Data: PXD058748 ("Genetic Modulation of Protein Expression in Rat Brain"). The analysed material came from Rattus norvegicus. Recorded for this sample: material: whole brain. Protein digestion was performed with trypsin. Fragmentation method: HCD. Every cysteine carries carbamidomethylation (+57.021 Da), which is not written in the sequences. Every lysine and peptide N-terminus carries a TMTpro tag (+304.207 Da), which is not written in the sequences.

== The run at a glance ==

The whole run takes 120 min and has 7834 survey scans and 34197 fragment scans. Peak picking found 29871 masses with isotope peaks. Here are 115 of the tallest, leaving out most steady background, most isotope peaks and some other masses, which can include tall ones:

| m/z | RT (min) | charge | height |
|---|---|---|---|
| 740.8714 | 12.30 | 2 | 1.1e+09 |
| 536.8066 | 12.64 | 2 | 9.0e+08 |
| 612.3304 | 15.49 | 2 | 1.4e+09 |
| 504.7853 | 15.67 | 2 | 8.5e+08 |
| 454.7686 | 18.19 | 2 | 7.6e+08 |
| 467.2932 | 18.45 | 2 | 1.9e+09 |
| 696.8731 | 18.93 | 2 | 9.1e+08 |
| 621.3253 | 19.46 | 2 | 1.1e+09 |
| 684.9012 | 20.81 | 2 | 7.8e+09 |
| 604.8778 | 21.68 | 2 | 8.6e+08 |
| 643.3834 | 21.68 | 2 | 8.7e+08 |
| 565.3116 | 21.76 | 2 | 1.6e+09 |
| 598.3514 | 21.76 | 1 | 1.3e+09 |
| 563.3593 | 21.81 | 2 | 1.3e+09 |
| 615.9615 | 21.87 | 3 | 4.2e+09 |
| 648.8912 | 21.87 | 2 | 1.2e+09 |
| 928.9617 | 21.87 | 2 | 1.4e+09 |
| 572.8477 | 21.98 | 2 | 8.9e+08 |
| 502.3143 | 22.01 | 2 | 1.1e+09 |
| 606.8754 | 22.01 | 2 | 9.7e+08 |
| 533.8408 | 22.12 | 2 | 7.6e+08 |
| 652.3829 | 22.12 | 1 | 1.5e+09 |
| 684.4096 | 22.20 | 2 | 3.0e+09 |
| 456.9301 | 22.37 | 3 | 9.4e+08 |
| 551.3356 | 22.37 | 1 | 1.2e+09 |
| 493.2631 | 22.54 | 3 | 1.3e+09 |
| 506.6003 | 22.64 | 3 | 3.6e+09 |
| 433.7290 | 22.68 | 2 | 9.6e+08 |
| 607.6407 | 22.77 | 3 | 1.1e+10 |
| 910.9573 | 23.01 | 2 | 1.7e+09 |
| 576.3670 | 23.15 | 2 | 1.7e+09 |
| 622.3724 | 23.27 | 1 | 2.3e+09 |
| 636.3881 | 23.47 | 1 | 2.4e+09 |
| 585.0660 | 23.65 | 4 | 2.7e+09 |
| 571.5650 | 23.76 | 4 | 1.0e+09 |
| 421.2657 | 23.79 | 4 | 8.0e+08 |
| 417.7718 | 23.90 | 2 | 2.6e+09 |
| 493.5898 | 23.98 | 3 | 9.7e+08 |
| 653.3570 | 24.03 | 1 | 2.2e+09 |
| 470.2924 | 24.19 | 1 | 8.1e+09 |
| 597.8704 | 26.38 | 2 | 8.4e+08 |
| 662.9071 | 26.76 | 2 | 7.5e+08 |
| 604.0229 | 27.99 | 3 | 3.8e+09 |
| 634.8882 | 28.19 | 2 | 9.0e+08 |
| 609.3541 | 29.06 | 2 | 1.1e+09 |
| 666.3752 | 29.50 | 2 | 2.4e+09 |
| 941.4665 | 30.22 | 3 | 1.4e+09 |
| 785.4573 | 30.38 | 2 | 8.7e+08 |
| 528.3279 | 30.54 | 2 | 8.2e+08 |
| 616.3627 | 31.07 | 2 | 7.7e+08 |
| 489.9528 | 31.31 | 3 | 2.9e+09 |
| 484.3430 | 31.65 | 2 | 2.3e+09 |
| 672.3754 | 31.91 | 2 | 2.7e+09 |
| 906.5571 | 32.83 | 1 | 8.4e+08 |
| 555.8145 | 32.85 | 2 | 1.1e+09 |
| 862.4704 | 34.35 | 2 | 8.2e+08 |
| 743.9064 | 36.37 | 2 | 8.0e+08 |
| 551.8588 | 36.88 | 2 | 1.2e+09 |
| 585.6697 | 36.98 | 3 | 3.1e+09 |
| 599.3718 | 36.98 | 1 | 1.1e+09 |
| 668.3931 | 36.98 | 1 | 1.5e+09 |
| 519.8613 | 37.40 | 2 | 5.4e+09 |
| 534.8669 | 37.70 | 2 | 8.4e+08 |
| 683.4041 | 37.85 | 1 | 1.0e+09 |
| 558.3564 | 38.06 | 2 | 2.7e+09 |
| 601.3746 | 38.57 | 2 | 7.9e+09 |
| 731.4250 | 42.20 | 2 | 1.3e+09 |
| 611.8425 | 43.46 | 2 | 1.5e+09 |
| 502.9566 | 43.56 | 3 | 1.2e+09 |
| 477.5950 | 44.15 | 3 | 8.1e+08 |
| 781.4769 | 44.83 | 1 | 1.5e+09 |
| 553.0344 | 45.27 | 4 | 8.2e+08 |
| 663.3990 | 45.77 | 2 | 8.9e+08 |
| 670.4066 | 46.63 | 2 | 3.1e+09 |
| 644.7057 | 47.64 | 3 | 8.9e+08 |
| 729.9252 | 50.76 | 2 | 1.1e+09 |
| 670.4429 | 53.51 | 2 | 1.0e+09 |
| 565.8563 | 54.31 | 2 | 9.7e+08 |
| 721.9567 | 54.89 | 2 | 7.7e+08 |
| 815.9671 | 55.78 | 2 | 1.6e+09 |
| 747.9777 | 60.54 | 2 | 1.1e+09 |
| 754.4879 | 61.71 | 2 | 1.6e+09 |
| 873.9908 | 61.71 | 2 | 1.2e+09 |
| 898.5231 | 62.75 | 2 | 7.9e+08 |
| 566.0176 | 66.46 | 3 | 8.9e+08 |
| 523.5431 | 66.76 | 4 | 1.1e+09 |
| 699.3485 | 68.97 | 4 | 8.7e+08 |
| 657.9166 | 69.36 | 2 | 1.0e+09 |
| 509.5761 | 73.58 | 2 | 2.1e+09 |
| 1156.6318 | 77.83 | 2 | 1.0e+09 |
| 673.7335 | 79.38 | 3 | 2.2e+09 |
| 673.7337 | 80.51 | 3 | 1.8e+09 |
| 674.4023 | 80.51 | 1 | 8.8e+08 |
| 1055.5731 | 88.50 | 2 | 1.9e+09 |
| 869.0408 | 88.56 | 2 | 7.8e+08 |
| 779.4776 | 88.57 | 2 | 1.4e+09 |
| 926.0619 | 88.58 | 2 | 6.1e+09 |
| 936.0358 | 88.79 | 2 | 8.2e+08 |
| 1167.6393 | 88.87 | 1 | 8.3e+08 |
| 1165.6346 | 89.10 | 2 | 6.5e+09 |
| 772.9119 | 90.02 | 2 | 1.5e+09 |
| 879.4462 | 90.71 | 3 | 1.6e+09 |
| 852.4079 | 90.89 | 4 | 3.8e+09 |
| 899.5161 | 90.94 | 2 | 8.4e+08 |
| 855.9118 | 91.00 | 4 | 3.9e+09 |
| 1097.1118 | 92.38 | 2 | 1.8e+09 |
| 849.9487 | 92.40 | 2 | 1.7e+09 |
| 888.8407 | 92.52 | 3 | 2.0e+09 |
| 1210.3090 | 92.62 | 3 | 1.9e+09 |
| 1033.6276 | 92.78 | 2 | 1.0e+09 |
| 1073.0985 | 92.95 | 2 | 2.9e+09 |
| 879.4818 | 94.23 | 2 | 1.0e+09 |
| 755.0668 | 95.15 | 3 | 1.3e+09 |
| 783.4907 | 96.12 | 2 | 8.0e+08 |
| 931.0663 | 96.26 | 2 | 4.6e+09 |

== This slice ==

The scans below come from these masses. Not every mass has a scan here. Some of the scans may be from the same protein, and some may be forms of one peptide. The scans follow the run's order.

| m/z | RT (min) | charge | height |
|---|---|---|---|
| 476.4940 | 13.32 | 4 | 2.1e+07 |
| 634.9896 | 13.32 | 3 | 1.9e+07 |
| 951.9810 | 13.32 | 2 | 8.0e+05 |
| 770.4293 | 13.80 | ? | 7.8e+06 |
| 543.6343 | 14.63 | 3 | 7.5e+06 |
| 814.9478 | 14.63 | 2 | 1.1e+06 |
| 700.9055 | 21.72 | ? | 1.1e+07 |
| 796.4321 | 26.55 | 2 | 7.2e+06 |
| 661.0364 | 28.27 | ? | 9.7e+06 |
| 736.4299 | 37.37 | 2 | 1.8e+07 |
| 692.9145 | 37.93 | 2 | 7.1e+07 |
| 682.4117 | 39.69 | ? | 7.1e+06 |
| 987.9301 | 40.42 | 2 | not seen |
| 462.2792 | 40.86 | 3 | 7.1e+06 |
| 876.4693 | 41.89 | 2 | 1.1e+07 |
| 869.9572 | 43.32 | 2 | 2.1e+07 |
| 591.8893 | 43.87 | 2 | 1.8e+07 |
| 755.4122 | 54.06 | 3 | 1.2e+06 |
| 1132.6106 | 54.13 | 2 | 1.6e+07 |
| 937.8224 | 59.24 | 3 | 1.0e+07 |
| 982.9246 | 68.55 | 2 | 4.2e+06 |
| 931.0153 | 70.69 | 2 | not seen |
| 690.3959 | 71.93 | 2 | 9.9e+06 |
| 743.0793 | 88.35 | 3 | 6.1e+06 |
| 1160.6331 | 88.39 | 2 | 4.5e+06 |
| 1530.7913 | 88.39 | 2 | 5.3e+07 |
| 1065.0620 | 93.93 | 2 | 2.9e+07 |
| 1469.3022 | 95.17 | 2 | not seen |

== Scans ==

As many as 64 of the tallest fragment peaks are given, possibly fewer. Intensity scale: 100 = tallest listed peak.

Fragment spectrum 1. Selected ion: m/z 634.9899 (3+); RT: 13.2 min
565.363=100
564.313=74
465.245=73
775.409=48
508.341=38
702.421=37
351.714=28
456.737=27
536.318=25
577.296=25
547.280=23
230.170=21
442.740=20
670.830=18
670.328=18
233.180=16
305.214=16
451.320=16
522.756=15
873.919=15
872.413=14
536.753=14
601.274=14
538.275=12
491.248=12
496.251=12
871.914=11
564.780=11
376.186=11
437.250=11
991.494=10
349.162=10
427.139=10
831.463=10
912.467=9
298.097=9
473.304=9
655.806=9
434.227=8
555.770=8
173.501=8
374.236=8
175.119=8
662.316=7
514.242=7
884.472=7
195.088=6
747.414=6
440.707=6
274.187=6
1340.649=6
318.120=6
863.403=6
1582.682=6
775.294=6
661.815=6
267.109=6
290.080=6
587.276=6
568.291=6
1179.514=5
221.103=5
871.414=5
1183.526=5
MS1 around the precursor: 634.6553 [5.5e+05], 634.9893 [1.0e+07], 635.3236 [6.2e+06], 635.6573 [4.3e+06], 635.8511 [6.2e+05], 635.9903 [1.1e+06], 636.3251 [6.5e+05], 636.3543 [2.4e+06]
Annotation: y1 +K at 451.320 | y2 +G at 508.341 | y3 +G at 565.363 | y4 +H at 702.421 | y4 2+ at 351.714 | y5 +E at 831.463 | y6 +C at 991.494 | y6 2+ at 496.251 | y7 2+ +H at 564.780 | y9 2+ +PN at 670.328 | b1 +C at 465.245 | b2 +V at 564.313 | b4 +PN at 775.409 | b5 +H at 912.467 | b5 2+ at 456.737 | b6 2+ +C at 536.753 | b7 2+ +E at 601.274 | y7-H2O 2+ at 555.770 | y9-NH3 2+ at 661.815 | b7-H2O at 1183.526 | a1 at 437.250 | a2 at 536.318 | a4 at 747.414 | a5 at 884.472 | int. HG at 195.088 | int. EH at 267.109 | int. CE at 290.080 | int. HC at 298.097 | int. PNH at 349.162 | int. HCE at 427.139 | int. PNHCEH at 775.294 | whole tag at 305.214 | y9-NH3 2+ iso1 at 662.316 | y9 2+ iso1 at 670.830
Hits:
- CVPNHCEHGGK - 0.99
From: Contactin associated protein 2 (Cntnap2, A0A8I6GH02)

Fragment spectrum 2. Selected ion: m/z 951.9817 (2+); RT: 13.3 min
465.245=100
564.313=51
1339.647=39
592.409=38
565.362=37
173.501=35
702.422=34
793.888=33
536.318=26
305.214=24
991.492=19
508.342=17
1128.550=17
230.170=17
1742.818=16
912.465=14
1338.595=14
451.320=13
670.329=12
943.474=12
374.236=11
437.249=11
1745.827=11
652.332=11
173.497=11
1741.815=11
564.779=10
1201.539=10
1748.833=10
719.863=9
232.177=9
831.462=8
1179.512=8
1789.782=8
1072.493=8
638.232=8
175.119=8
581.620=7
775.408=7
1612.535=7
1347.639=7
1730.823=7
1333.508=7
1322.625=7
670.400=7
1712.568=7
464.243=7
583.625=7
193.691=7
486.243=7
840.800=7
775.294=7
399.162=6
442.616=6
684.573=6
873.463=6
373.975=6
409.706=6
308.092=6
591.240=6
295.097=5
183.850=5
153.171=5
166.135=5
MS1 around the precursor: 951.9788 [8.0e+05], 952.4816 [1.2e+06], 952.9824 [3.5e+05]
Same neutral mass as scan 1, in a different charge state and at about the same time. Recurring here: scan 1's y1, y2, y3, y4, y5, y6, y7 2+ and y9 2+.
Annotation: y1 +K at 451.320 | y2 +G at 508.342 | y3 +G at 565.362 | y4 +H at 702.422 | y5 +E at 831.462 | y6 +C at 991.492 | y7 +H at 1128.550 | y7 2+ at 564.779 | y9 +PN at 1339.647 | y9 2+ at 670.329 | y10 2+ +V at 719.863 | b1 +C at 465.245 | b2 +V at 564.313 | b4 +PN at 775.408 | b5 +H at 912.465 | b6 +C at 1072.493 | b7 +E at 1201.539 | b8 +H at 1338.595 | y9-NH3 at 1322.625 | a1 at 437.249 | a2 at 536.318 | prec-NH3 2+ at 943.474 | int. PNHCE at 638.232 | int. PNHCEH at 775.294 | whole tag at 305.214
Hits:
- CVPNHCEHGGK - 0.99
From: Contactin associated protein 2 (Cntnap2, A0A8I6GH02)

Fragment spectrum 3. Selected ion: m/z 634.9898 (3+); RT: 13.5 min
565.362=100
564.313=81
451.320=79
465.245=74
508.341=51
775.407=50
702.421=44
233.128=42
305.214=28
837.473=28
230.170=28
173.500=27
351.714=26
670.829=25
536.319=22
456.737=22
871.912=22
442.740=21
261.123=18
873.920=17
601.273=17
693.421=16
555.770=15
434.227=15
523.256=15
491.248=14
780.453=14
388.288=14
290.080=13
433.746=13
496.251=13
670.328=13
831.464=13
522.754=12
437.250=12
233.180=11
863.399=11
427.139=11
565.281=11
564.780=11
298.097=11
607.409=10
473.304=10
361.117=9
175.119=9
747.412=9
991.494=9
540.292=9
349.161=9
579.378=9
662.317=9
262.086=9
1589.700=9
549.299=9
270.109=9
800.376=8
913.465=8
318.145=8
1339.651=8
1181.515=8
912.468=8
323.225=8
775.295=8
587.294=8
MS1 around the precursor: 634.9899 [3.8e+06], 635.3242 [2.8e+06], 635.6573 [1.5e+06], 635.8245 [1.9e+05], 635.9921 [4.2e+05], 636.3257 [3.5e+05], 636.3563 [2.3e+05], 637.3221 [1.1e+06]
Same precursor as scan 1 and at about the same time. The peaks in common include scan 1's y3, y4, y4 2+, y5, y6, y6 2+, y7 2+ and y9 2+.
Annotation: y1 +K at 451.320 | y2 +G at 508.341 | y3 +G at 565.362 | y4 +H at 702.421 | y4 2+ at 351.714 | y5 +E at 831.464 | y6 +C at 991.494 | y6 2+ at 496.251 | y7 2+ +H at 564.780 | y9 +PN at 1339.651 | y9 2+ at 670.328 | b1 +C at 465.245 | b2 +V at 564.313 | b4 +PN at 775.407 | b5 +H at 912.468 | b5 2+ at 456.737 | b7 2+ +CE at 601.273 | y7-H2O 2+ at 555.770 | a1 at 437.250 | a2 at 536.319 | a4 at 747.412 | int. CE-CO at 262.086 | int. CE at 290.080 | int. HC at 298.097 | int. PNH at 349.161 | int. HCE at 427.139 | int. PNHCEH at 775.295 | whole tag at 305.214 | y7 2+ iso1 at 565.281 | b5 iso1 at 913.465
Hits:
- CVPNHCEHGGK - 0.99
From: Contactin associated protein 2 (Cntnap2, A0A8I6GH02)

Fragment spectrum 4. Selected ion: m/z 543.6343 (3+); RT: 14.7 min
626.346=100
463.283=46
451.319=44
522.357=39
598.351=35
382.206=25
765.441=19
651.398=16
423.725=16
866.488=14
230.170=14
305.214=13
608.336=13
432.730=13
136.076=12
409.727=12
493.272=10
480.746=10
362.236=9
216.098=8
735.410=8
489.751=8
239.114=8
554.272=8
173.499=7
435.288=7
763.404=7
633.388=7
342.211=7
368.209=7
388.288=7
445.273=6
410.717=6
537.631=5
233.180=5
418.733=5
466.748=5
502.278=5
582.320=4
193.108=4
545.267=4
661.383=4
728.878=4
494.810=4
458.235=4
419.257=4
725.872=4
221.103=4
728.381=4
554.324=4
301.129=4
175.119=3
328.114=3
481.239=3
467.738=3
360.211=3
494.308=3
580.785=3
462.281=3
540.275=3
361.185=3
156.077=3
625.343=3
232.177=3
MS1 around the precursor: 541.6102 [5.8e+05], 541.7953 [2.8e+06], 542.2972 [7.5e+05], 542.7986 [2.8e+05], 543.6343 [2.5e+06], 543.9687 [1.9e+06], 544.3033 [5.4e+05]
Annotation: y1 +K at 451.319 | y2 +A at 522.357 | y3 +E at 651.398 | y4 +N at 765.441 | y5 +T at 866.488 | y6 2+ +H at 502.278 | b1 +G at 362.236 | b2 +T at 463.283 | b3 +Y at 626.346 | b4 +H at 763.404 | b4 2+ at 382.206 | b5 2+ +T at 432.730 | b6 2+ +N at 489.751 | b7 2+ +E at 554.272 | y3-H2O at 633.388 | y6-H2O 2+ at 493.272 | b2-H2O at 445.273 | b3-H2O at 608.336 | b5-H2O 2+ at 423.725 | b6-H2O 2+ at 480.746 | b6-NH3 2+ at 481.239 | b7-H2O 2+ at 545.267 | b8-H2O 2+ at 580.785 | a2 at 435.288 | a3 at 598.351 | a4 at 735.410 | prec-H2O 3+ at 537.631 | int. TN at 216.098 | int. HT-H2O at 221.103 | int. HT at 239.114 | int. YH at 301.129 | imm Y at 136.076 | whole tag at 305.214
Hits:
- GTYHTNEAK - 0.99
From: Contactin associated protein 2 (Cntnap2, A0A8I6GH02)

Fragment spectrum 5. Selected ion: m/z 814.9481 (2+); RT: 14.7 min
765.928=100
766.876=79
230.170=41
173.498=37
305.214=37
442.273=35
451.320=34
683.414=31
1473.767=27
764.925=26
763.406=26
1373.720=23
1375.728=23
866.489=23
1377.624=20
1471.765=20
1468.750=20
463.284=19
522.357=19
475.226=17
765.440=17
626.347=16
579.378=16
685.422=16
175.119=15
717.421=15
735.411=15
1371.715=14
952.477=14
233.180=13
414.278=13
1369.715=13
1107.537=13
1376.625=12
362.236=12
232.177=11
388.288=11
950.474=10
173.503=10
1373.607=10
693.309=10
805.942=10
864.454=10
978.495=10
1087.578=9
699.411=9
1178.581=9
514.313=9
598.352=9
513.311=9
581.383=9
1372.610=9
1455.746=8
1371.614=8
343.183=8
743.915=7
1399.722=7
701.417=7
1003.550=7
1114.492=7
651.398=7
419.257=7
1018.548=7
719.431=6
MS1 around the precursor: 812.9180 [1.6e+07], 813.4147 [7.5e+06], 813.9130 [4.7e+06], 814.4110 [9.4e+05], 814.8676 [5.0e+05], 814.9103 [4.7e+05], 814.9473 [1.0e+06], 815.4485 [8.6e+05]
Same neutral mass as scan 4, in a different charge state and at about the same time. Recurring here: that scan's b2, b3, b4, y1, y2, y3, y4 and y5.
Annotation: y1 +K at 451.320 | y2 +A at 522.357 | y3 +E at 651.398 | y4 +N at 765.440 | y5 +T at 866.489 | y6 +H at 1003.550 | b1 +G at 362.236 | b2 +T at 463.284 | b3 +Y at 626.347 | b4 +H at 763.406 | b5 +T at 864.454 | b6 +N at 978.495 | b7 +E at 1107.537 | b8 +A at 1178.581 | a3 at 598.352 | a4 at 735.411 | prec-H2O 2+ at 805.942 | whole tag at 305.214
Hits:
- GTYHTNEAK - 0.99
From: Contactin associated protein 2 (Cntnap2, A0A8I6GH02)

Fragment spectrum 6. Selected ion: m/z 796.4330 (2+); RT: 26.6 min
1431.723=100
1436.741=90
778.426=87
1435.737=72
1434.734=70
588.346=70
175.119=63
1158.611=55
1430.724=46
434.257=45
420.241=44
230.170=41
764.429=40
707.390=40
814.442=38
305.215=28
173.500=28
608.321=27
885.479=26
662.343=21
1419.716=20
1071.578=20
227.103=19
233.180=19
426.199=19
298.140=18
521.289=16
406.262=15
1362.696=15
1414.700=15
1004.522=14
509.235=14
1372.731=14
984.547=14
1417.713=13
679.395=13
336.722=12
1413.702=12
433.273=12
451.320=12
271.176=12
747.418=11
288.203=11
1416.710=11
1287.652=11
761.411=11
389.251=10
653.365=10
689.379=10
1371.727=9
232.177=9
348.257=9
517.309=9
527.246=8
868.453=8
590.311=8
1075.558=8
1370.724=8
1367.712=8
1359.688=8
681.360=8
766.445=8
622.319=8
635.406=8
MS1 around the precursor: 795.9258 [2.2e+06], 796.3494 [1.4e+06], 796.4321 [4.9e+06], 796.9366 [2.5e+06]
Annotation: y1 +R at 175.119 | y2 +I at 288.203 | y3 +T at 389.251 | y4 +Q at 517.309 | y5 +A at 588.346 | y7 +PE at 814.442 | y8 +A at 885.479 | y9 +V at 984.547 | y10 +S at 1071.578 | y11 +S at 1158.611 | b1 +E at 434.257 | b2 +S at 521.289 | b3 +S at 608.321 | b4 +V at 707.390 | b5 +A at 778.426 | b7 +PE at 1004.522 | b8 +A at 1075.558 | y2-NH3 at 271.176 | y8-NH3 at 868.453 | b3-H2O at 590.311 | b4-H2O at 689.379 | a1 at 406.262 | a4 at 679.395 | int. APE at 298.140 | int. PEAQ at 426.199 | int. PEAQT at 527.246 | whole tag at 305.215
Hits:
- ESSVAPEAQTIR - 0.99
From: Suppressor of IKBKE 1 (Sike1, Q5FWT9)

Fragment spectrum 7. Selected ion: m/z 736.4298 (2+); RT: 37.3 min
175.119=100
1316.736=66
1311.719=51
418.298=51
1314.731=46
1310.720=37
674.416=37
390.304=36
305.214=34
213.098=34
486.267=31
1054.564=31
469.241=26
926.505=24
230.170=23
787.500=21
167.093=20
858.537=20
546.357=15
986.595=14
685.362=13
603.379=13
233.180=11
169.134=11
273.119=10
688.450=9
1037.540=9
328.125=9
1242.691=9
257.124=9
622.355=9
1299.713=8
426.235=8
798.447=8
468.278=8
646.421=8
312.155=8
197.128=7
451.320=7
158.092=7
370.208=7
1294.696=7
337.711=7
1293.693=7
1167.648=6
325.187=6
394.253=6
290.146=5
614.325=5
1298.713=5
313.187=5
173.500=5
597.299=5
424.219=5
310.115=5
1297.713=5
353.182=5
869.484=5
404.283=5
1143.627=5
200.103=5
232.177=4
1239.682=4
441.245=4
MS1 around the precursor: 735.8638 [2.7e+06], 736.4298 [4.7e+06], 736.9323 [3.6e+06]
Annotation: y1 +R at 175.119 | y2 +D at 290.146 | y4 +PV at 486.267 | y5 +Q at 614.325 | y6 +A at 685.362 | y7 +I at 798.447 | y8 +A at 869.484 | y9 +G at 926.505 | y10 +Q at 1054.564 | b1 +I at 418.298 | b2 +Q at 546.357 | b3 +G at 603.379 | b4 +A at 674.416 | b5 +I at 787.500 | b6 +A at 858.537 | b7 +Q at 986.595 | y1-NH3 at 158.092 | y2-NH3 at 273.119 | y4-NH3 at 469.241 | y5-NH3 at 597.299 | y10-NH3 at 1037.540 | a1 at 390.304 | a4 at 646.421 | int. PV-CO at 169.134 | int. PV at 197.128 | int. AQ at 200.103 | int. QGA at 257.124 | int. PVD at 312.155 | int. IAQ at 313.187 | int. QPV at 325.187 | int. QGAI at 370.208 | whole tag at 305.214
Hits:
- IQGAIAQPVDR - 0.99
From: KIAA1549 homolog (Kiaa1549, D3Z9D0)

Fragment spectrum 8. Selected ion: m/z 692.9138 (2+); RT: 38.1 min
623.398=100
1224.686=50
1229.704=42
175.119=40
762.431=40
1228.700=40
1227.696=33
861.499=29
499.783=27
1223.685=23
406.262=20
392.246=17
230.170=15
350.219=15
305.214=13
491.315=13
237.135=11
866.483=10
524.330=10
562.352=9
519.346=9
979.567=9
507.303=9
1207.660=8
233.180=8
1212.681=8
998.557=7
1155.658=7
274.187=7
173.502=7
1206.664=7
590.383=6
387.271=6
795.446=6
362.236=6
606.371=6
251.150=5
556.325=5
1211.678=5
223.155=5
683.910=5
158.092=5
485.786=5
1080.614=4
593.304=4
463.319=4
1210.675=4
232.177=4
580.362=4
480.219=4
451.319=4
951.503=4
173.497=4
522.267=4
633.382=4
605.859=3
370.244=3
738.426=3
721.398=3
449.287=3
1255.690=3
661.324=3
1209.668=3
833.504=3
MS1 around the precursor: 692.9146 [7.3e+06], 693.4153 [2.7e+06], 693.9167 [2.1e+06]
Annotation: y1 +R at 175.119 | y2 +V at 274.187 | y3 +I at 387.271 | y4 +H at 524.330 | y5 +V at 623.398 | y6 +D at 738.426 | y7 +G at 795.446 | y8 +A at 866.483 | y9 +L at 979.567 | b1 +T at 406.262 | b2 +L at 519.346 | b3 +A at 590.383 | b5 +GD at 762.431 | b6 +V at 861.499 | b7 +H at 998.557 | b7 2+ at 499.783 | b8 2+ +I at 556.325 | b9 2+ +V at 605.859 | y1-NH3 at 158.092 | y3-NH3 at 370.244 | y4-NH3 at 507.303 | y5-NH3 at 606.371 | y6-NH3 at 721.398 | a6 at 833.504 | prec-H2O 2+ at 683.910 | int. HI-CO at 223.155 | int. VH at 237.135 | int. HI at 251.150 | int. VHI at 350.219 | int. VHIV at 449.287 | whole tag at 305.214
Hits:
- TLAGDVHIVR - 0.99
From: Vacuolar protein sorting-associated protein 29 (Vps29, B2RZ78)

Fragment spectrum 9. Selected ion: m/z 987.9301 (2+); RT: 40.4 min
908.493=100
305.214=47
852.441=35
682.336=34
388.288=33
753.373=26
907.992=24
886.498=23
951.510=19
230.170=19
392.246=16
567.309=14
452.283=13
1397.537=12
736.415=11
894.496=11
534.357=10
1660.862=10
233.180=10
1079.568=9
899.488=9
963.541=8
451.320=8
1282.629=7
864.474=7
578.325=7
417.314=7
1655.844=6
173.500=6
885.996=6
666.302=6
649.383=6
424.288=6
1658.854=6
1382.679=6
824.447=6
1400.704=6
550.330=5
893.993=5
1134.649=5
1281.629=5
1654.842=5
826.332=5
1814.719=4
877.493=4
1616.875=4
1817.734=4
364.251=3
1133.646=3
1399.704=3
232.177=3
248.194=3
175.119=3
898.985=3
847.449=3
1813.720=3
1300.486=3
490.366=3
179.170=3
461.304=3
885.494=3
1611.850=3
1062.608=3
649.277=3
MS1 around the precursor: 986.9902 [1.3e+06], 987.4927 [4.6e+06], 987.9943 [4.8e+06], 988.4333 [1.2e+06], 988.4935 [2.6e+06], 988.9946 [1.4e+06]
Annotation: y1 +R at 175.119 | y5 at 666.302 | y6 +C at 826.332 | y10 at 1300.486 | y11 +P at 1397.537 | b1 +S at 392.246 | b2 +W at 578.325 | y5-NH3 at 649.277 | a1 at 364.251 | a2 at 550.330 | whole tag at 305.214
Hits:
- SWPGCQECPACYR - 0.90
From: Laminin subunit gamma-1 (Lamc1, F1MAA7)

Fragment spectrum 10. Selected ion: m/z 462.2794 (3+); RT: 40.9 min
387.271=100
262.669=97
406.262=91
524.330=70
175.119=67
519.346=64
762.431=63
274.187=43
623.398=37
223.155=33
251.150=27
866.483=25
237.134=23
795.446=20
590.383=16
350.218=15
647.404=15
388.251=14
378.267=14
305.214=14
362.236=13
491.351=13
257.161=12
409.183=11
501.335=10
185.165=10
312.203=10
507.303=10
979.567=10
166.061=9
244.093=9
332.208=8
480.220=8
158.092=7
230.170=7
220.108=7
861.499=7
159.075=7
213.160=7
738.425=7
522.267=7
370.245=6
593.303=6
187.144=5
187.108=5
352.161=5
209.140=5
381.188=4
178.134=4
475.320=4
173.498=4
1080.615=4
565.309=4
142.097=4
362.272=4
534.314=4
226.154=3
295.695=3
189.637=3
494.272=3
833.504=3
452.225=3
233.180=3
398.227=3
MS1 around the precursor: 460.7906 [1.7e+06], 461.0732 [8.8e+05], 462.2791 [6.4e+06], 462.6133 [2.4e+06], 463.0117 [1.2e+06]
Same neutral mass as scan 8, in a different charge state, but 3 min later. The peaks in common include that scan's y2, y3, y4, y5, y6, y7, y8 and y9.
Annotation: y1 +R at 175.119 | y2 +V at 274.187 | y3 +I at 387.271 | y4 +H at 524.330 | y4 2+ at 262.669 | y5 +V at 623.398 | y5 2+ at 312.203 | y6 +D at 738.425 | y7 +G at 795.446 | y7 2+ at 398.227 | y8 +A at 866.483 | y9 +L at 979.567 | b1 +T at 406.262 | b2 +L at 519.346 | b3 +A at 590.383 | b4 +G at 647.404 | b5 +D at 762.431 | b6 +V at 861.499 | y1-NH3 at 158.092 | y2-NH3 at 257.161 | y3-NH3 at 370.245 | y4-NH3 at 507.303 | b2-H2O at 501.335 | a1 at 378.267 | a2 at 491.351 | a6 at 833.504 | int. IV-CO at 185.165 | int. VH-CO at 209.140 | int. IV at 213.160 | int. HI-CO at 223.155 | int. VH at 237.134 | int. AGD at 244.093 | int. HI at 251.150 | int. VHI at 350.218 | int. DVH at 352.161 | int. GDVH at 409.183 | whole tag at 305.214
Hits:
- TLAGDVHIVR - 0.99
From: Vacuolar protein sorting-associated protein 29 (Vps29, B2RZ78)

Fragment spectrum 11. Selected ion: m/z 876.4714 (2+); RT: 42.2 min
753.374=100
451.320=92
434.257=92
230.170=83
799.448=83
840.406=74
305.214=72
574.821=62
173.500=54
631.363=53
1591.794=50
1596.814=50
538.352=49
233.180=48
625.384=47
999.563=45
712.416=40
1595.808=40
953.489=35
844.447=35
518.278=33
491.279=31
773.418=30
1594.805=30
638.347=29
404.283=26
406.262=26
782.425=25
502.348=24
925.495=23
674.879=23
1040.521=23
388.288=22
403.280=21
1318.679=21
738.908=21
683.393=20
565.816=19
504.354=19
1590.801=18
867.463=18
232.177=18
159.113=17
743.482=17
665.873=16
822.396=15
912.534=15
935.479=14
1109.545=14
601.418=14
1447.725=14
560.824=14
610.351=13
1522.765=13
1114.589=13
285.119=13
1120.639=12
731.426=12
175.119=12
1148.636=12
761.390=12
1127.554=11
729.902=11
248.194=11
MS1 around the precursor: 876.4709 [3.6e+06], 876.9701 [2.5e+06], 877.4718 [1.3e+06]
Annotation: y1 +K at 451.320 | y2 +S at 538.352 | y3 +S at 625.384 | y4 +S at 712.416 | y5 +S at 799.448 | y6 +I at 912.534 | y7 +S at 999.563 | y8 +D at 1114.589 | y10 +GF at 1318.679 | b1 +E at 434.257 | b2 +G at 491.279 | b3 +F at 638.347 | b4 +D at 753.374 | b5 +S at 840.406 | b6 +I at 953.489 | b7 +S at 1040.521 | b8 +S at 1127.554 | y5-NH3 at 782.425 | b5-H2O at 822.396 | b6-H2O at 935.479 | b8-H2O at 1109.545 | a1 at 406.262 | a3 at 610.351 | a6 at 925.495 | prec-H2O 2+ at 867.463 | whole tag at 305.214
Hits:
- EGFDSISSSSK - 0.99
From: Conserved oligomeric Golgi complex subunit 1 (Cog1, A0A8I6AFV4)

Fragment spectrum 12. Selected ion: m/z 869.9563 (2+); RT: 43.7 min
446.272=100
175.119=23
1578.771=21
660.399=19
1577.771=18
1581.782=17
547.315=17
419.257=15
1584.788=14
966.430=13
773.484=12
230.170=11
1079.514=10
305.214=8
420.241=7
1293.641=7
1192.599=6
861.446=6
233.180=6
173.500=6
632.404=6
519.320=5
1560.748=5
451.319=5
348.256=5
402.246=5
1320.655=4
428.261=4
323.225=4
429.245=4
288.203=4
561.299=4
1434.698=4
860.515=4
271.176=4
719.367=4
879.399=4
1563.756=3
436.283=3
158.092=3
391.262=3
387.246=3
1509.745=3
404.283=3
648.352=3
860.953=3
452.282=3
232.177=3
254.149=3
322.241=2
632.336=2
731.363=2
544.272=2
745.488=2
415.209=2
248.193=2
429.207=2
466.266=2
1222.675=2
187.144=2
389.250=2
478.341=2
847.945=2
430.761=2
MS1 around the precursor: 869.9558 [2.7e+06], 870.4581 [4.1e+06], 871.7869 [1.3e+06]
Annotation: y1 +R at 175.119 | y2 +I at 288.203 | y3 +T at 389.250 | y4 +G at 446.272 | y5 +D at 561.299 | y6 +A at 632.336 | y7 +S at 719.367 | y8 +C at 879.399 | y9 +S at 966.430 | y10 +L at 1079.514 | y11 +L at 1192.599 | y12 +Q at 1320.655 | b1 +N at 419.257 | b2 +Q at 547.315 | b3 +L at 660.399 | b4 +L at 773.484 | b5 +S at 860.515 | b9 at 1293.641 | y1-NH3 at 158.092 | y2-NH3 at 271.176 | y4-H2O at 428.261 | y4-NH3 at 429.245 | y5-NH3 at 544.272 | a1 at 391.262 | a2 at 519.320 | a3 at 632.404 | a4 at 745.488 | prec-H2O 2+ at 860.953 | prec-NH3 2+ at 861.446 | whole tag at 305.214
Hits:
- NQLLSCSADGTIR - 0.99
From: Striatin-3 (Strn3, P58405)

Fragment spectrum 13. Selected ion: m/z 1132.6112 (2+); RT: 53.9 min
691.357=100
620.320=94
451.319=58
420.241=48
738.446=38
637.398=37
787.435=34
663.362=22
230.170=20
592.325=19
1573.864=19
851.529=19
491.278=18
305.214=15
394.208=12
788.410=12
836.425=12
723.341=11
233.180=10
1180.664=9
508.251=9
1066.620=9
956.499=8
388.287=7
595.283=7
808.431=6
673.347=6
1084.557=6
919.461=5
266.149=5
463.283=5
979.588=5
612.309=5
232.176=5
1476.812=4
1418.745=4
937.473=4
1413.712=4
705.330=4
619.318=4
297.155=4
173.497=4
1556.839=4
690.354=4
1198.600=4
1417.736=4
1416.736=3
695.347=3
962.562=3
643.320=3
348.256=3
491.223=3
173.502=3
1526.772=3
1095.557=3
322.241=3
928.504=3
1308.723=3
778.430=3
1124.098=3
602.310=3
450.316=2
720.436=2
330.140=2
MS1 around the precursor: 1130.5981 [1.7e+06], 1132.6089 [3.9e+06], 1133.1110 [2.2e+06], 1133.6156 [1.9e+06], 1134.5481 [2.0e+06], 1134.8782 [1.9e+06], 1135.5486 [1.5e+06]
Annotation: y1 +K at 451.319 | y2 +W at 637.398 | y3 +T at 738.446 | y4 +L at 851.529 | y5 +Q at 979.588 | y6 +S at 1066.620 | y7 +N at 1180.664 | y8 +Q at 1308.723 | y10 +PA at 1476.812 | y11 +P at 1573.864 | y11 2+ at 787.435 | b1 +D at 420.241 | b2 +A at 491.278 | b3 +E at 620.320 | b4 +A at 691.357 | b5 +P at 788.410 | b7 +PA at 956.499 | b8 +Q at 1084.557 | b9 +N at 1198.600 | b12 +SQL at 1526.772 | y3-H2O at 720.436 | y5-NH3 at 962.562 | y11-NH3 at 1556.839 | y11-H2O 2+ at 778.430 | b3-H2O at 602.310 | b4-H2O at 673.347 | a2 at 463.283 | a3 at 592.325 | a4 at 663.362 | a7 at 928.504 | prec-NH3 2+ at 1124.098 | int. APP at 266.149 | int. PAQ at 297.155 | int. QNS at 330.140 | int. PPAQ at 394.208 | int. PPAQN at 508.251 | int. PPAQNS at 595.283 | whole tag at 305.214
Hits:
- DAEAPPAQNSQLTWK - 0.99
From: Striatin-3 (Strn3, P58405)

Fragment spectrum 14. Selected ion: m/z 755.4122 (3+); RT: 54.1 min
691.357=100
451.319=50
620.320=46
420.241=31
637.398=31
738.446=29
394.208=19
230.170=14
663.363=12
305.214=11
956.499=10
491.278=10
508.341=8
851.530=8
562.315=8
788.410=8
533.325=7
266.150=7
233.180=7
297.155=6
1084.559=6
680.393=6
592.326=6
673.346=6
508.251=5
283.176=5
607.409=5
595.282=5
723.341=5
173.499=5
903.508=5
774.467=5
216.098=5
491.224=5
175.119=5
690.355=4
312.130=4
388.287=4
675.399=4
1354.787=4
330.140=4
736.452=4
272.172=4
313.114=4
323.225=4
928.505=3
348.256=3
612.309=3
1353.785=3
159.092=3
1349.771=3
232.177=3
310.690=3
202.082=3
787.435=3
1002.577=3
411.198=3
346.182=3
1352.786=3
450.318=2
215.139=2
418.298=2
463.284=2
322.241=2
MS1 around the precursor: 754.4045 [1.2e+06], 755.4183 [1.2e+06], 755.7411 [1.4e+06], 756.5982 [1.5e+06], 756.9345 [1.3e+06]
Same neutral mass as scan 13, at another charge and at about the same time. The peaks in common include scan 13's b5, b7, b8, y1, y2, y3, y4 and y11 2+.
Annotation: y1 +K at 451.319 | y2 +W at 637.398 | y3 +T at 738.446 | y4 +L at 851.530 | y11 2+ at 787.435 | b1 +D at 420.241 | b2 +A at 491.278 | b3 +E at 620.320 | b4 +A at 691.357 | b5 +P at 788.410 | b7 +PA at 956.499 | b8 +Q at 1084.559 | y2-NH3 2+ at 310.690 | b4-H2O at 673.346 | a2 at 463.284 | a3 at 592.326 | a4 at 663.363 | a7 at 928.505 | int. NS at 202.082 | int. LT at 215.139 | int. SQ at 216.098 | int. APP at 266.150 | int. PAQ at 297.155 | int. QNS-H2O at 312.130 | int. QNS at 330.140 | int. PPAQ at 394.208 | int. PAQN at 411.198 | int. PPAQN at 508.251 | int. PPAQNS at 595.282 | imm W at 159.092 | whole tag at 305.214
Hits:
- DAEAPPAQNSQLTWK - 0.99
From: Striatin-3 (Strn3, P58405)

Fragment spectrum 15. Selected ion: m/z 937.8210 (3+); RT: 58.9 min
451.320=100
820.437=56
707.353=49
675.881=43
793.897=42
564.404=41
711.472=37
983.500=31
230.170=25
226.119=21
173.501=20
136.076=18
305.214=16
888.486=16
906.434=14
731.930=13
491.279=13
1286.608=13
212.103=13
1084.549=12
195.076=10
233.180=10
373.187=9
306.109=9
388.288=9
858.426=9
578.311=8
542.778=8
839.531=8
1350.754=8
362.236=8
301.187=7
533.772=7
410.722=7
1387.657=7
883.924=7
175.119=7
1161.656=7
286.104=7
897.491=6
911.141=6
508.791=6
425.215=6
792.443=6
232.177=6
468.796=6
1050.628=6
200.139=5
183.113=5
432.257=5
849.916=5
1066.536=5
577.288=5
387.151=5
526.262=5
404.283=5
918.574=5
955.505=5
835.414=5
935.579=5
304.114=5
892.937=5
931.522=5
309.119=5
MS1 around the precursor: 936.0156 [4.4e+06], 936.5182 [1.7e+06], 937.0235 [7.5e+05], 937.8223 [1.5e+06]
Annotation: y1 +K at 451.320 | y2 +I at 564.404 | y3 +F at 711.472 | y4 +Q at 839.531 | y5 2+ +P at 468.796 | y6 +N at 1050.628 | b1 +G at 362.236 | b2 +E at 491.279 | b3 +S at 578.311 | b4 +E at 707.353 | b5 +L at 820.437 | b6 +Y at 983.500 | b7 +T at 1084.549 | b9 +SD at 1286.608 | b10 +T at 1387.657 | y7-NH3 at 1161.656 | b7-H2O at 1066.536 | a5 at 792.443 | a6 at 955.505 | int. NP at 212.103 | int. PQ at 226.119 | int. TSD-H2O at 286.104 | int. TSD at 304.114 | int. PQF at 373.187 | imm Y at 136.076 | whole tag at 305.214
Hits:
- GESELYTSDTVM(ox)QNPQFIK - 0.90
From: Semaphorin-7A (Sema7a, A6J4Y5)

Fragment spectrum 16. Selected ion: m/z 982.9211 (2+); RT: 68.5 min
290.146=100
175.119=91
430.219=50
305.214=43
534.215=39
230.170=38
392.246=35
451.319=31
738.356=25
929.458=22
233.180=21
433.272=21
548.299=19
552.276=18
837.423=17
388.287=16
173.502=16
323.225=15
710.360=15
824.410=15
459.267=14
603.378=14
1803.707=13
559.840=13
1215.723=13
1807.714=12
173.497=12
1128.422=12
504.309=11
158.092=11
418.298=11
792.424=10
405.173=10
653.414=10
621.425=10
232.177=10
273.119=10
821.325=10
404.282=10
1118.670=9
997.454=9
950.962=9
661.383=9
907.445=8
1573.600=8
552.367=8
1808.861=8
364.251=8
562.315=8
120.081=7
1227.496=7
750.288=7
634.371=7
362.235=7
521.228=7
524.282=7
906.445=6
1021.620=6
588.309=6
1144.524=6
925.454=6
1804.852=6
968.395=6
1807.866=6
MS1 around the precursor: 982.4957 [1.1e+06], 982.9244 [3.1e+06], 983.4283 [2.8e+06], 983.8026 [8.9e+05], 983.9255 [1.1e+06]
Annotation: y1 +R at 175.119 | y2 +D at 290.146 | y3 +D at 405.173 | y4 +E at 534.215 | y6 +TD at 750.288 | y7 +A at 821.325 | y8 +F at 968.395 | y9 +C at 1128.422 | y10 +V at 1227.496 | y12 +CW at 1573.600 | b1 +S at 392.246 | b2 +C at 552.276 | b3 +W at 738.356 | b4 +V at 837.423 | b5 +C at 997.454 | b6 +F at 1144.524 | y1-NH3 at 158.092 | y2-NH3 at 273.119 | a1 at 364.251 | a2 at 524.282 | a3 at 710.360 | imm F at 120.081 | whole tag at 305.214
Hits:
- SCWVCFATDEDDR - 0.99
From: E3 ubiquitin-protein ligase MARCHF5 (Marchf5, B0BNF6)

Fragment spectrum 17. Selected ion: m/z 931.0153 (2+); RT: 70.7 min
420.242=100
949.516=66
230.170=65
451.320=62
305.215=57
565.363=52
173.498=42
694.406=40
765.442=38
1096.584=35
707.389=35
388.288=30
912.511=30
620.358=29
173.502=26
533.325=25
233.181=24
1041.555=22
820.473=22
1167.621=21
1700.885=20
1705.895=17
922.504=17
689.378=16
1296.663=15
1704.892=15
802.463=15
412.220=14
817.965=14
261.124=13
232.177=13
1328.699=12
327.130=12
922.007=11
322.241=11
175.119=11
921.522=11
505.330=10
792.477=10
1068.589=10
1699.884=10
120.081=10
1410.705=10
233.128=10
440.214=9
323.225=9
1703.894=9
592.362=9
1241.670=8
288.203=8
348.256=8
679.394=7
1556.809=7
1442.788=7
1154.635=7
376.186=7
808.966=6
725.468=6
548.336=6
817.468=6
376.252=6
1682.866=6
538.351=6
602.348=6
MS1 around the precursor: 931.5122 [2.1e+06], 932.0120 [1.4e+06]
Annotation: y1 +K at 451.320 | y2 +N at 565.363 | y3 +E at 694.406 | y4 +A at 765.442 | y5 +F at 912.511 | y6 +E at 1041.555 | y7 +L at 1154.635 | y8 +S at 1241.670 | y9 +S at 1328.699 | b1 +D at 420.242 | b2 +I at 533.325 | b3 +S at 620.358 | b4 +S at 707.389 | b5 +L at 820.473 | b6 +E at 949.516 | b7 +F at 1096.584 | b8 +A at 1167.621 | b9 +E at 1296.663 | b10 +N at 1410.705 | y2-NH3 at 548.336 | b3-H2O at 602.348 | b4-H2O at 689.378 | b5-H2O at 802.463 | a2 at 505.330 | a3 at 592.362 | a4 at 679.394 | a5 at 792.477 | a6 at 921.522 | a7 at 1068.589 | prec-H2O 2+ at 922.007 | prec-NH3 2+ at 922.504 | imm F at 120.081 | whole tag at 305.215
Hits:
- DISSLEFAENK - 0.99
From: Unconventional myosin-IXa (Myo9a, Q9Z1N3)

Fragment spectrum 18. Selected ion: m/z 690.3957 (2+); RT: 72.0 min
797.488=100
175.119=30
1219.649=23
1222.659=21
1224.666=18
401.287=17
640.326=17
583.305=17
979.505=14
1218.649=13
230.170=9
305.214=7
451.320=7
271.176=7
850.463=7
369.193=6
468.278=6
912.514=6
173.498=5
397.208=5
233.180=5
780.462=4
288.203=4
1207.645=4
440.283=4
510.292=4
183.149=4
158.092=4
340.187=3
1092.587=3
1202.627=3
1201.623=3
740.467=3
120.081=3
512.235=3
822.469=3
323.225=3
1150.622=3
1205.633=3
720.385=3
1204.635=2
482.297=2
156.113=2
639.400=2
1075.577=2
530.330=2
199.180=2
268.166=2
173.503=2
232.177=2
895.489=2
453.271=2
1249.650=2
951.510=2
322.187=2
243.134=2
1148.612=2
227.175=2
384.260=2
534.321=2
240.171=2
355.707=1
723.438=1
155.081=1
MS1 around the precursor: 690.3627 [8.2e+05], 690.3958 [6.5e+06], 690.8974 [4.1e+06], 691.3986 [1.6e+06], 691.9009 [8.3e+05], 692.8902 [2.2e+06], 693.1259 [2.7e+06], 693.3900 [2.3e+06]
Annotation: y1 +R at 175.119 | y2 +L at 288.203 | y3 +I at 401.287 | y4 +E at 530.330 | y6 +PI at 740.467 | y7 +G at 797.488 | y8 +D at 912.514 | b1 +Y at 468.278 | b2 +D at 583.305 | b3 +G at 640.326 | b5 +PI at 850.463 | b6 +E at 979.505 | b7 +I at 1092.587 | y1-NH3 at 158.092 | y2-NH3 at 271.176 | y3-NH3 at 384.260 | y6-NH3 at 723.438 | y7-NH3 at 780.462 | y8-NH3 at 895.489 | a1 at 440.283 | a5 at 822.469 | a6 at 951.510 | int. GP at 155.081 | int. IL-CO at 199.180 | int. IL at 227.175 | int. IE at 243.134 | int. GPI at 268.166 | int. PIE at 340.187 | int. GPIE at 397.208 | int. PIEI at 453.271 | whole tag at 305.214
Hits:
- YDGPIEILR - 0.99
From: Gamma-aminobutyric acid receptor subunit alpha-4 (Gabra4, P28471)

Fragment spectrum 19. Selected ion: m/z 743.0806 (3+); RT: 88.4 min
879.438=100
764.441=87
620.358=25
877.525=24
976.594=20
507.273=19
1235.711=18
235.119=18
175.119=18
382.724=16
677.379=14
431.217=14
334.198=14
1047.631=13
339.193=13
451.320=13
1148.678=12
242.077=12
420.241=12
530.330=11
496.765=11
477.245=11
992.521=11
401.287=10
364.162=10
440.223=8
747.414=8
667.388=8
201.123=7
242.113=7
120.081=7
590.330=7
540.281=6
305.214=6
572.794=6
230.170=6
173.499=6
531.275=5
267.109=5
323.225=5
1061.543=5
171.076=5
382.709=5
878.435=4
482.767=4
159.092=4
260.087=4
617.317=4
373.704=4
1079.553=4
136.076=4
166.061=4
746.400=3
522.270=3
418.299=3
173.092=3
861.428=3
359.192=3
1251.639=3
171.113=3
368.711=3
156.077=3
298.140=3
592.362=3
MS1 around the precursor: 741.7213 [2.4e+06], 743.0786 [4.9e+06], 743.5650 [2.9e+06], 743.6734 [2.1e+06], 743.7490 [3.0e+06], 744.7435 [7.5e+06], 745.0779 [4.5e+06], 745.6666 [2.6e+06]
Annotation: y1 +R at 175.119 | y3 +LI at 401.287 | y4 +E at 530.330 | y5 +H at 667.388 | y5 2+ at 334.198 | y6 +P at 764.441 | y6 2+ at 382.724 | y7 +I at 877.525 | y8 +V at 976.594 | y9 +A at 1047.631 | y10 +T at 1148.678 | y11 +S at 1235.711 | b1 +D at 420.241 | b2 +S at 507.273 | b3 +L at 620.358 | b4 +G at 677.379 | b6 +SD at 879.438 | b7 +I at 992.521 | b8 +S at 1079.553 | b10 +TA at 1251.639 | y6-NH3 at 747.414 | b5-H2O at 746.400 | b6-H2O at 861.428 | b8-H2O at 1061.543 | a3 at 592.362 | int. LG at 171.113 | int. TA at 173.092 | int. SL at 201.123 | int. PH at 235.119 | int. GSD-H2O at 242.077 | int. GSD at 260.087 | int. HE at 267.109 | int. STAV at 359.192 | int. PHE at 364.162 | int. IPHE at 477.245 | int. PHELI at 590.330 | whole tag at 305.214
Hits:
- DSLGSDISTAVIPHELIR - 0.99
From: Suppressor of fused homolog (Sufu, Q4V8C6)

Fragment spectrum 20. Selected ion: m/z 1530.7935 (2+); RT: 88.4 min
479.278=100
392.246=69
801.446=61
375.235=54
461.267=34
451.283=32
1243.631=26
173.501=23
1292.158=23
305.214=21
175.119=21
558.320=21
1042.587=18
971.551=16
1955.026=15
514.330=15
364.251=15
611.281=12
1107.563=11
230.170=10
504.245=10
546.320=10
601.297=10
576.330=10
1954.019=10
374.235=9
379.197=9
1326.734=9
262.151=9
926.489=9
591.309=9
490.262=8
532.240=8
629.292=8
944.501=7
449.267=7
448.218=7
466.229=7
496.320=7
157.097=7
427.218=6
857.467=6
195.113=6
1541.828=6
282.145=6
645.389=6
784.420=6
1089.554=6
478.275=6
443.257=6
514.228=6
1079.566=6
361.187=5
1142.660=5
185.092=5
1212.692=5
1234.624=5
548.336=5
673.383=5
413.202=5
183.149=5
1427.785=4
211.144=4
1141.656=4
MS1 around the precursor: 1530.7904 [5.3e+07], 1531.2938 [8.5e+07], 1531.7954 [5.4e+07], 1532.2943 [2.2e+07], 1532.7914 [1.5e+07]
Annotation: y1 +R at 175.119 | y2 +S at 262.151 | y3 +L at 375.235 | y4 +D at 490.262 | y5 +T at 591.309 | y7 +PL at 801.446 | y9 +GL at 971.551 | y10 +A at 1042.587 | y11 +V at 1141.656 | y12 +A at 1212.692 | y14 +GG at 1326.734 | y15 +T at 1427.785 | y16 +N at 1541.828 | y20 at 1954.019 | b1 +S at 392.246 | b2 +S at 479.278 | b3 +P at 576.330 | b4 +P at 673.383 | b6 +PS at 857.467 | b7 +S at 944.501 | b8 +Y at 1107.563 | y7-NH3 at 784.420 | y25-NH3 2+ at 1234.624 | b2-H2O at 461.267 | b3-H2O at 558.320 | b7-H2O at 926.489 | b8-H2O at 1089.554 | a1 at 364.251 | a2 at 451.283 | a3 at 548.336 | a4 at 645.389 | a8 at 1079.566 | int. SP-CO at 157.097 | int. LP-CO at 183.149 | int. SP at 185.092 | int. PP at 195.113 | int. LP at 211.144 | int. SPP at 282.145 | int. SPPP at 379.197 | int. PSVE at 413.202 | int. PLTD at 427.218 | int. PPPSS at 466.229 | int. PPSSY at 532.240 | int. PPPSSY at 629.292 | whole tag at 305.214 | y11 iso1 at 1142.660 | y20 iso1 at 1955.026
Hits:
- SSPPPSSYPSVENTGGAVAGLPLTDLSR - 0.99
From: NADH:ubiquinone oxidoreductase subunit V3 (Ndufv3, G3V644)

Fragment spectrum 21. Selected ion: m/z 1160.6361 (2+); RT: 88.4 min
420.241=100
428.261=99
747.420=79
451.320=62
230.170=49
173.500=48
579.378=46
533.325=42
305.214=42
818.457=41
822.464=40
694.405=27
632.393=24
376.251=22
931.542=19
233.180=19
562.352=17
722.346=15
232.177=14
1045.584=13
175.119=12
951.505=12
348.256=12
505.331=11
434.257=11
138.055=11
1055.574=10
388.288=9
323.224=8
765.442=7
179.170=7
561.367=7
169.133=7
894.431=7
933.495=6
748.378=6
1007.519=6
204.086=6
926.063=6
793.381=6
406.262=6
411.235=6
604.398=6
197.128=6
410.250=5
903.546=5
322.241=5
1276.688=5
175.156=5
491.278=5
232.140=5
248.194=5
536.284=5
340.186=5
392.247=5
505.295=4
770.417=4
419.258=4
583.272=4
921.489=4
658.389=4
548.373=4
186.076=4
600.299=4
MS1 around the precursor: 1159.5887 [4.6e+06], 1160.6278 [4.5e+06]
Annotation: y1 +K at 451.320 | y2 +Q at 579.378 | y3 +D at 694.405 | y4 +A at 765.442 | y5 +G at 822.464 | y6 +E at 951.505 | b1 +D at 420.241 | b2 +I at 533.325 | b3 +V at 632.393 | b4 +D at 747.420 | b5 +A at 818.457 | b6 +L at 931.542 | b7 +N at 1045.584 | y2-H2O at 561.367 | y2-NH3 at 562.352 | y6-H2O at 933.495 | a1 at 392.247 | a2 at 505.331 | a3 at 604.398 | a6 at 903.546 | int. PLE at 340.186 | int. PLEGAD at 583.272 | whole tag at 305.214
Hits:
- DIVDALNNPLEGADQK - 0.99
From: RCG20886 (Acot3, A6JDS8)
Further peaks fit a co-eluting peptide: ACADATLSQITNNIDPVGR, 2+, precursor 1160.60. Ions: y1 at 175.119 | y2 at 232.140 | y4 at 428.261 | b2 at 536.284 | b4 at 722.346 | y7 at 770.417 | b5 at 793.381 | b6 at 894.431 | b7 at 1007.519

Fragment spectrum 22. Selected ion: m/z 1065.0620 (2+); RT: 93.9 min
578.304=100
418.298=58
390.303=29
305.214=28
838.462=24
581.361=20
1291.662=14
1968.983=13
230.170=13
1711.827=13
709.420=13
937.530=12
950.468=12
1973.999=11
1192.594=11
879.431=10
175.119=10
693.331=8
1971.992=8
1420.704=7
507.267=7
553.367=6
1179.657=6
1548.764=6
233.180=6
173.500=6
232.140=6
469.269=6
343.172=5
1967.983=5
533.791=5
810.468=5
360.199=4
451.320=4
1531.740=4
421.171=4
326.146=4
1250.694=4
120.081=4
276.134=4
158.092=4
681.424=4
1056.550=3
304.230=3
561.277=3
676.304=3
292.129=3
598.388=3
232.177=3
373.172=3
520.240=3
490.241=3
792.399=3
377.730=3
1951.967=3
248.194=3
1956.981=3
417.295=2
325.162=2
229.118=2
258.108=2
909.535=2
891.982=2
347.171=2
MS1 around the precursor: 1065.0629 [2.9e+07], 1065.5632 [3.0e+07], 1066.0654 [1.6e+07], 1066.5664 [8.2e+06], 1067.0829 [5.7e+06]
Annotation: y1 +R at 175.119 | y2 +G at 232.140 | y3 +Q at 360.199 | y4 +F at 507.267 | y5 +A at 578.304 | y6 +D at 693.331 | y7 +V at 792.399 | y8 +S at 879.431 | y9 +A at 950.468 | y11 +EI at 1192.594 | y12 +V at 1291.662 | y13 +E at 1420.704 | y14 +Q at 1548.764 | y15 +Y at 1711.827 | b1 +L at 418.298 | b2 +Y at 581.361 | b3 +Q at 709.420 | b4 +E at 838.462 | b5 +V at 937.530 | b7 +EI at 1179.657 | b8 +A at 1250.694 | y1-NH3 at 158.092 | y3-NH3 at 343.172 | y4-NH3 at 490.241 | y5-NH3 at 561.277 | y6-NH3 at 676.304 | y14-NH3 at 1531.740 | a1 at 390.303 | a2 at 553.367 | a3 at 681.424 | a4 at 810.468 | a5 at 909.535 | prec-NH3 2+ at 1056.550 | int. EV at 229.118 | int. QE at 258.108 | int. FQ at 276.134 | int. YQ at 292.129 | int. AFQ at 347.171 | int. ASVD at 373.172 | int. YQE at 421.171 | int. YQEV at 520.240 | imm F at 120.081 | whole tag at 305.214
Hits:
- LYQEVEIASVDAFQGR - 0.99
From: Regulator of nonsense transcripts 1 (Upf1, A0A0U1RS25)

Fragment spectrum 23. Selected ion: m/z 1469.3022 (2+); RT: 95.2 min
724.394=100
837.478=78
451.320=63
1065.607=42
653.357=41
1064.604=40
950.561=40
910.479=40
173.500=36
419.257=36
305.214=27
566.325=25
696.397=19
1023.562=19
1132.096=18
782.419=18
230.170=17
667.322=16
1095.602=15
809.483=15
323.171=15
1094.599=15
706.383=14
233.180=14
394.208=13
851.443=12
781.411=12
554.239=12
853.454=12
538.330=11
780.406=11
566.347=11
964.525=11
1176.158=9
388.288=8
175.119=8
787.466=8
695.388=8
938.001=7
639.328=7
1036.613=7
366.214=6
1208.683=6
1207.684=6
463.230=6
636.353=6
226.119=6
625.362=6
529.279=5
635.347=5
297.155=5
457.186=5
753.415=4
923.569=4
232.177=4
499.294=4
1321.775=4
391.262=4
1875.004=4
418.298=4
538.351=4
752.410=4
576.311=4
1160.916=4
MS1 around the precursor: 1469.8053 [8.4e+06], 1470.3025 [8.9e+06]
Annotation: y1 +K at 451.320 | y2 +D at 566.347 | y3 +E at 695.388 | y4 +S at 782.419 | y5 +A at 853.454 | y6 +G at 910.479 | y7 +I at 1023.562 | y8 +A at 1094.599 | y9 +L at 1207.684 | b1 +N at 419.257 | b2 +F at 566.325 | b3 +S at 653.357 | b4 +A at 724.394 | b5 +I at 837.478 | b6 +I at 950.561 | b7 +N at 1064.604 | b3-H2O at 635.347 | b4-H2O at 706.383 | a1 at 391.262 | a2 at 538.330 | a3 at 625.362 | a4 at 696.397 | a5 at 809.483 | a7 at 1036.613 | int. PQ at 226.119 | int. PQA at 297.155 | int. PPQ at 323.171 | int. PPQA at 394.208 | int. PQAC at 457.186 | int. PPQAC at 554.239 | int. PPQACI at 667.322 | whole tag at 305.214 | b7 iso1 at 1065.607 | y8 iso1 at 1095.602 | y9 iso1 at 1208.683
Hits:
- NFSAIINPPQACILAIGASEDK - 0.99
From: Dihydrolipoyllysine-residue acetyltransferase component of pyruvate dehydrogenase complex, mitochondrial (Dlat, P08461)

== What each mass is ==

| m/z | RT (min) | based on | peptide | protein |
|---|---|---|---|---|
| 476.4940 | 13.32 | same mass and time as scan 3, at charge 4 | CVPNHCEHGGK | Cntnap2 |
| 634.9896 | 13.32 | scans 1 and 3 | CVPNHCEHGGK | Cntnap2 |
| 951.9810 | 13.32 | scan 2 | CVPNHCEHGGK | Cntnap2 |
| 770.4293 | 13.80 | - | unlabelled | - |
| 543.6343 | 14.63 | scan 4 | GTYHTNEAK | Cntnap2 |
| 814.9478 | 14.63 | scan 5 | GTYHTNEAK | Cntnap2 |
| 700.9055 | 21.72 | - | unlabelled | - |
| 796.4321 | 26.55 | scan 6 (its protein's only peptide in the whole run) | ESSVAPEAQTIR | Sike1 (rests on one peptide) |
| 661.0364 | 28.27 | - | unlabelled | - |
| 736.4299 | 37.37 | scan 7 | IQGAIAQPVDR | KIAA1549 homolog (D3Z9D0) |
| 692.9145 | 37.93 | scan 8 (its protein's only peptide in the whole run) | TLAGDVHIVR | Vps29 (rests on one peptide) |
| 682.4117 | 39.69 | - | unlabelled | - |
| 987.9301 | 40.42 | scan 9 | SWPGCQECPACYR | Lamc1 |
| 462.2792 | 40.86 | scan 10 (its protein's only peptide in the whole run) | TLAGDVHIVR | Vps29 (rests on one peptide) |
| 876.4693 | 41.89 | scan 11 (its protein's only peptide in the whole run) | EGFDSISSSSK | Cog1 (rests on one peptide) |
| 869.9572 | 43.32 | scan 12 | NQLLSCSADGTIR | Strn3 |
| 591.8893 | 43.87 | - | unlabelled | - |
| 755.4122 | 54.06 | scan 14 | DAEAPPAQNSQLTWK | Strn3 |
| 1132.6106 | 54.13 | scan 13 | DAEAPPAQNSQLTWK | Strn3 |
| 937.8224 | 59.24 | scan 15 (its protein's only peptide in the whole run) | GESELYTSDTVM(ox)QNPQFIK | Sema7a (rests on one peptide) |
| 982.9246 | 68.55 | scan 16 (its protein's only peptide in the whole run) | SCWVCFATDEDDR | Marchf5 (rests on one peptide) |
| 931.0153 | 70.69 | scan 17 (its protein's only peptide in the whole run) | DISSLEFAENK | Myo9a (rests on one peptide) |
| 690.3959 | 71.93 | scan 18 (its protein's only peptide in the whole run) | YDGPIEILR | Gabra4 (rests on one peptide) |
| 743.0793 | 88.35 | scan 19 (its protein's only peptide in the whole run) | DSLGSDISTAVIPHELIR | Sufu (rests on one peptide) |
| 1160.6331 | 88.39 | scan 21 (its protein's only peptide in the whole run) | DIVDALNNPLEGADQK | Acot3 (rests on one peptide) |
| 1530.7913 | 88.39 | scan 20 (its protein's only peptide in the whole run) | SSPPPSSYPSVENTGGAVAGLPLTDLSR | Ndufv3 (rests on one peptide) |
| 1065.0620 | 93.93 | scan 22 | LYQEVEIASVDAFQGR | Upf1 |
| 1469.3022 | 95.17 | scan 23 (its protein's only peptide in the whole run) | NFSAIINPPQACILAIGASEDK | Dlat (rests on one peptide) |

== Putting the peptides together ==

- Scans 1, 2, 3, 4 and 5: 2 peptides of Contactin associated protein 2 (Cntnap2, A0A8I6GH02). These scans cover residues 558-568 and 1292-1300 of its 1332 residues.
- Scans 12, 13 and 14: 2 peptides of Striatin-3 (Strn3, P58405). These scans cover residues 157-171 and 596-608 of its 794 residues.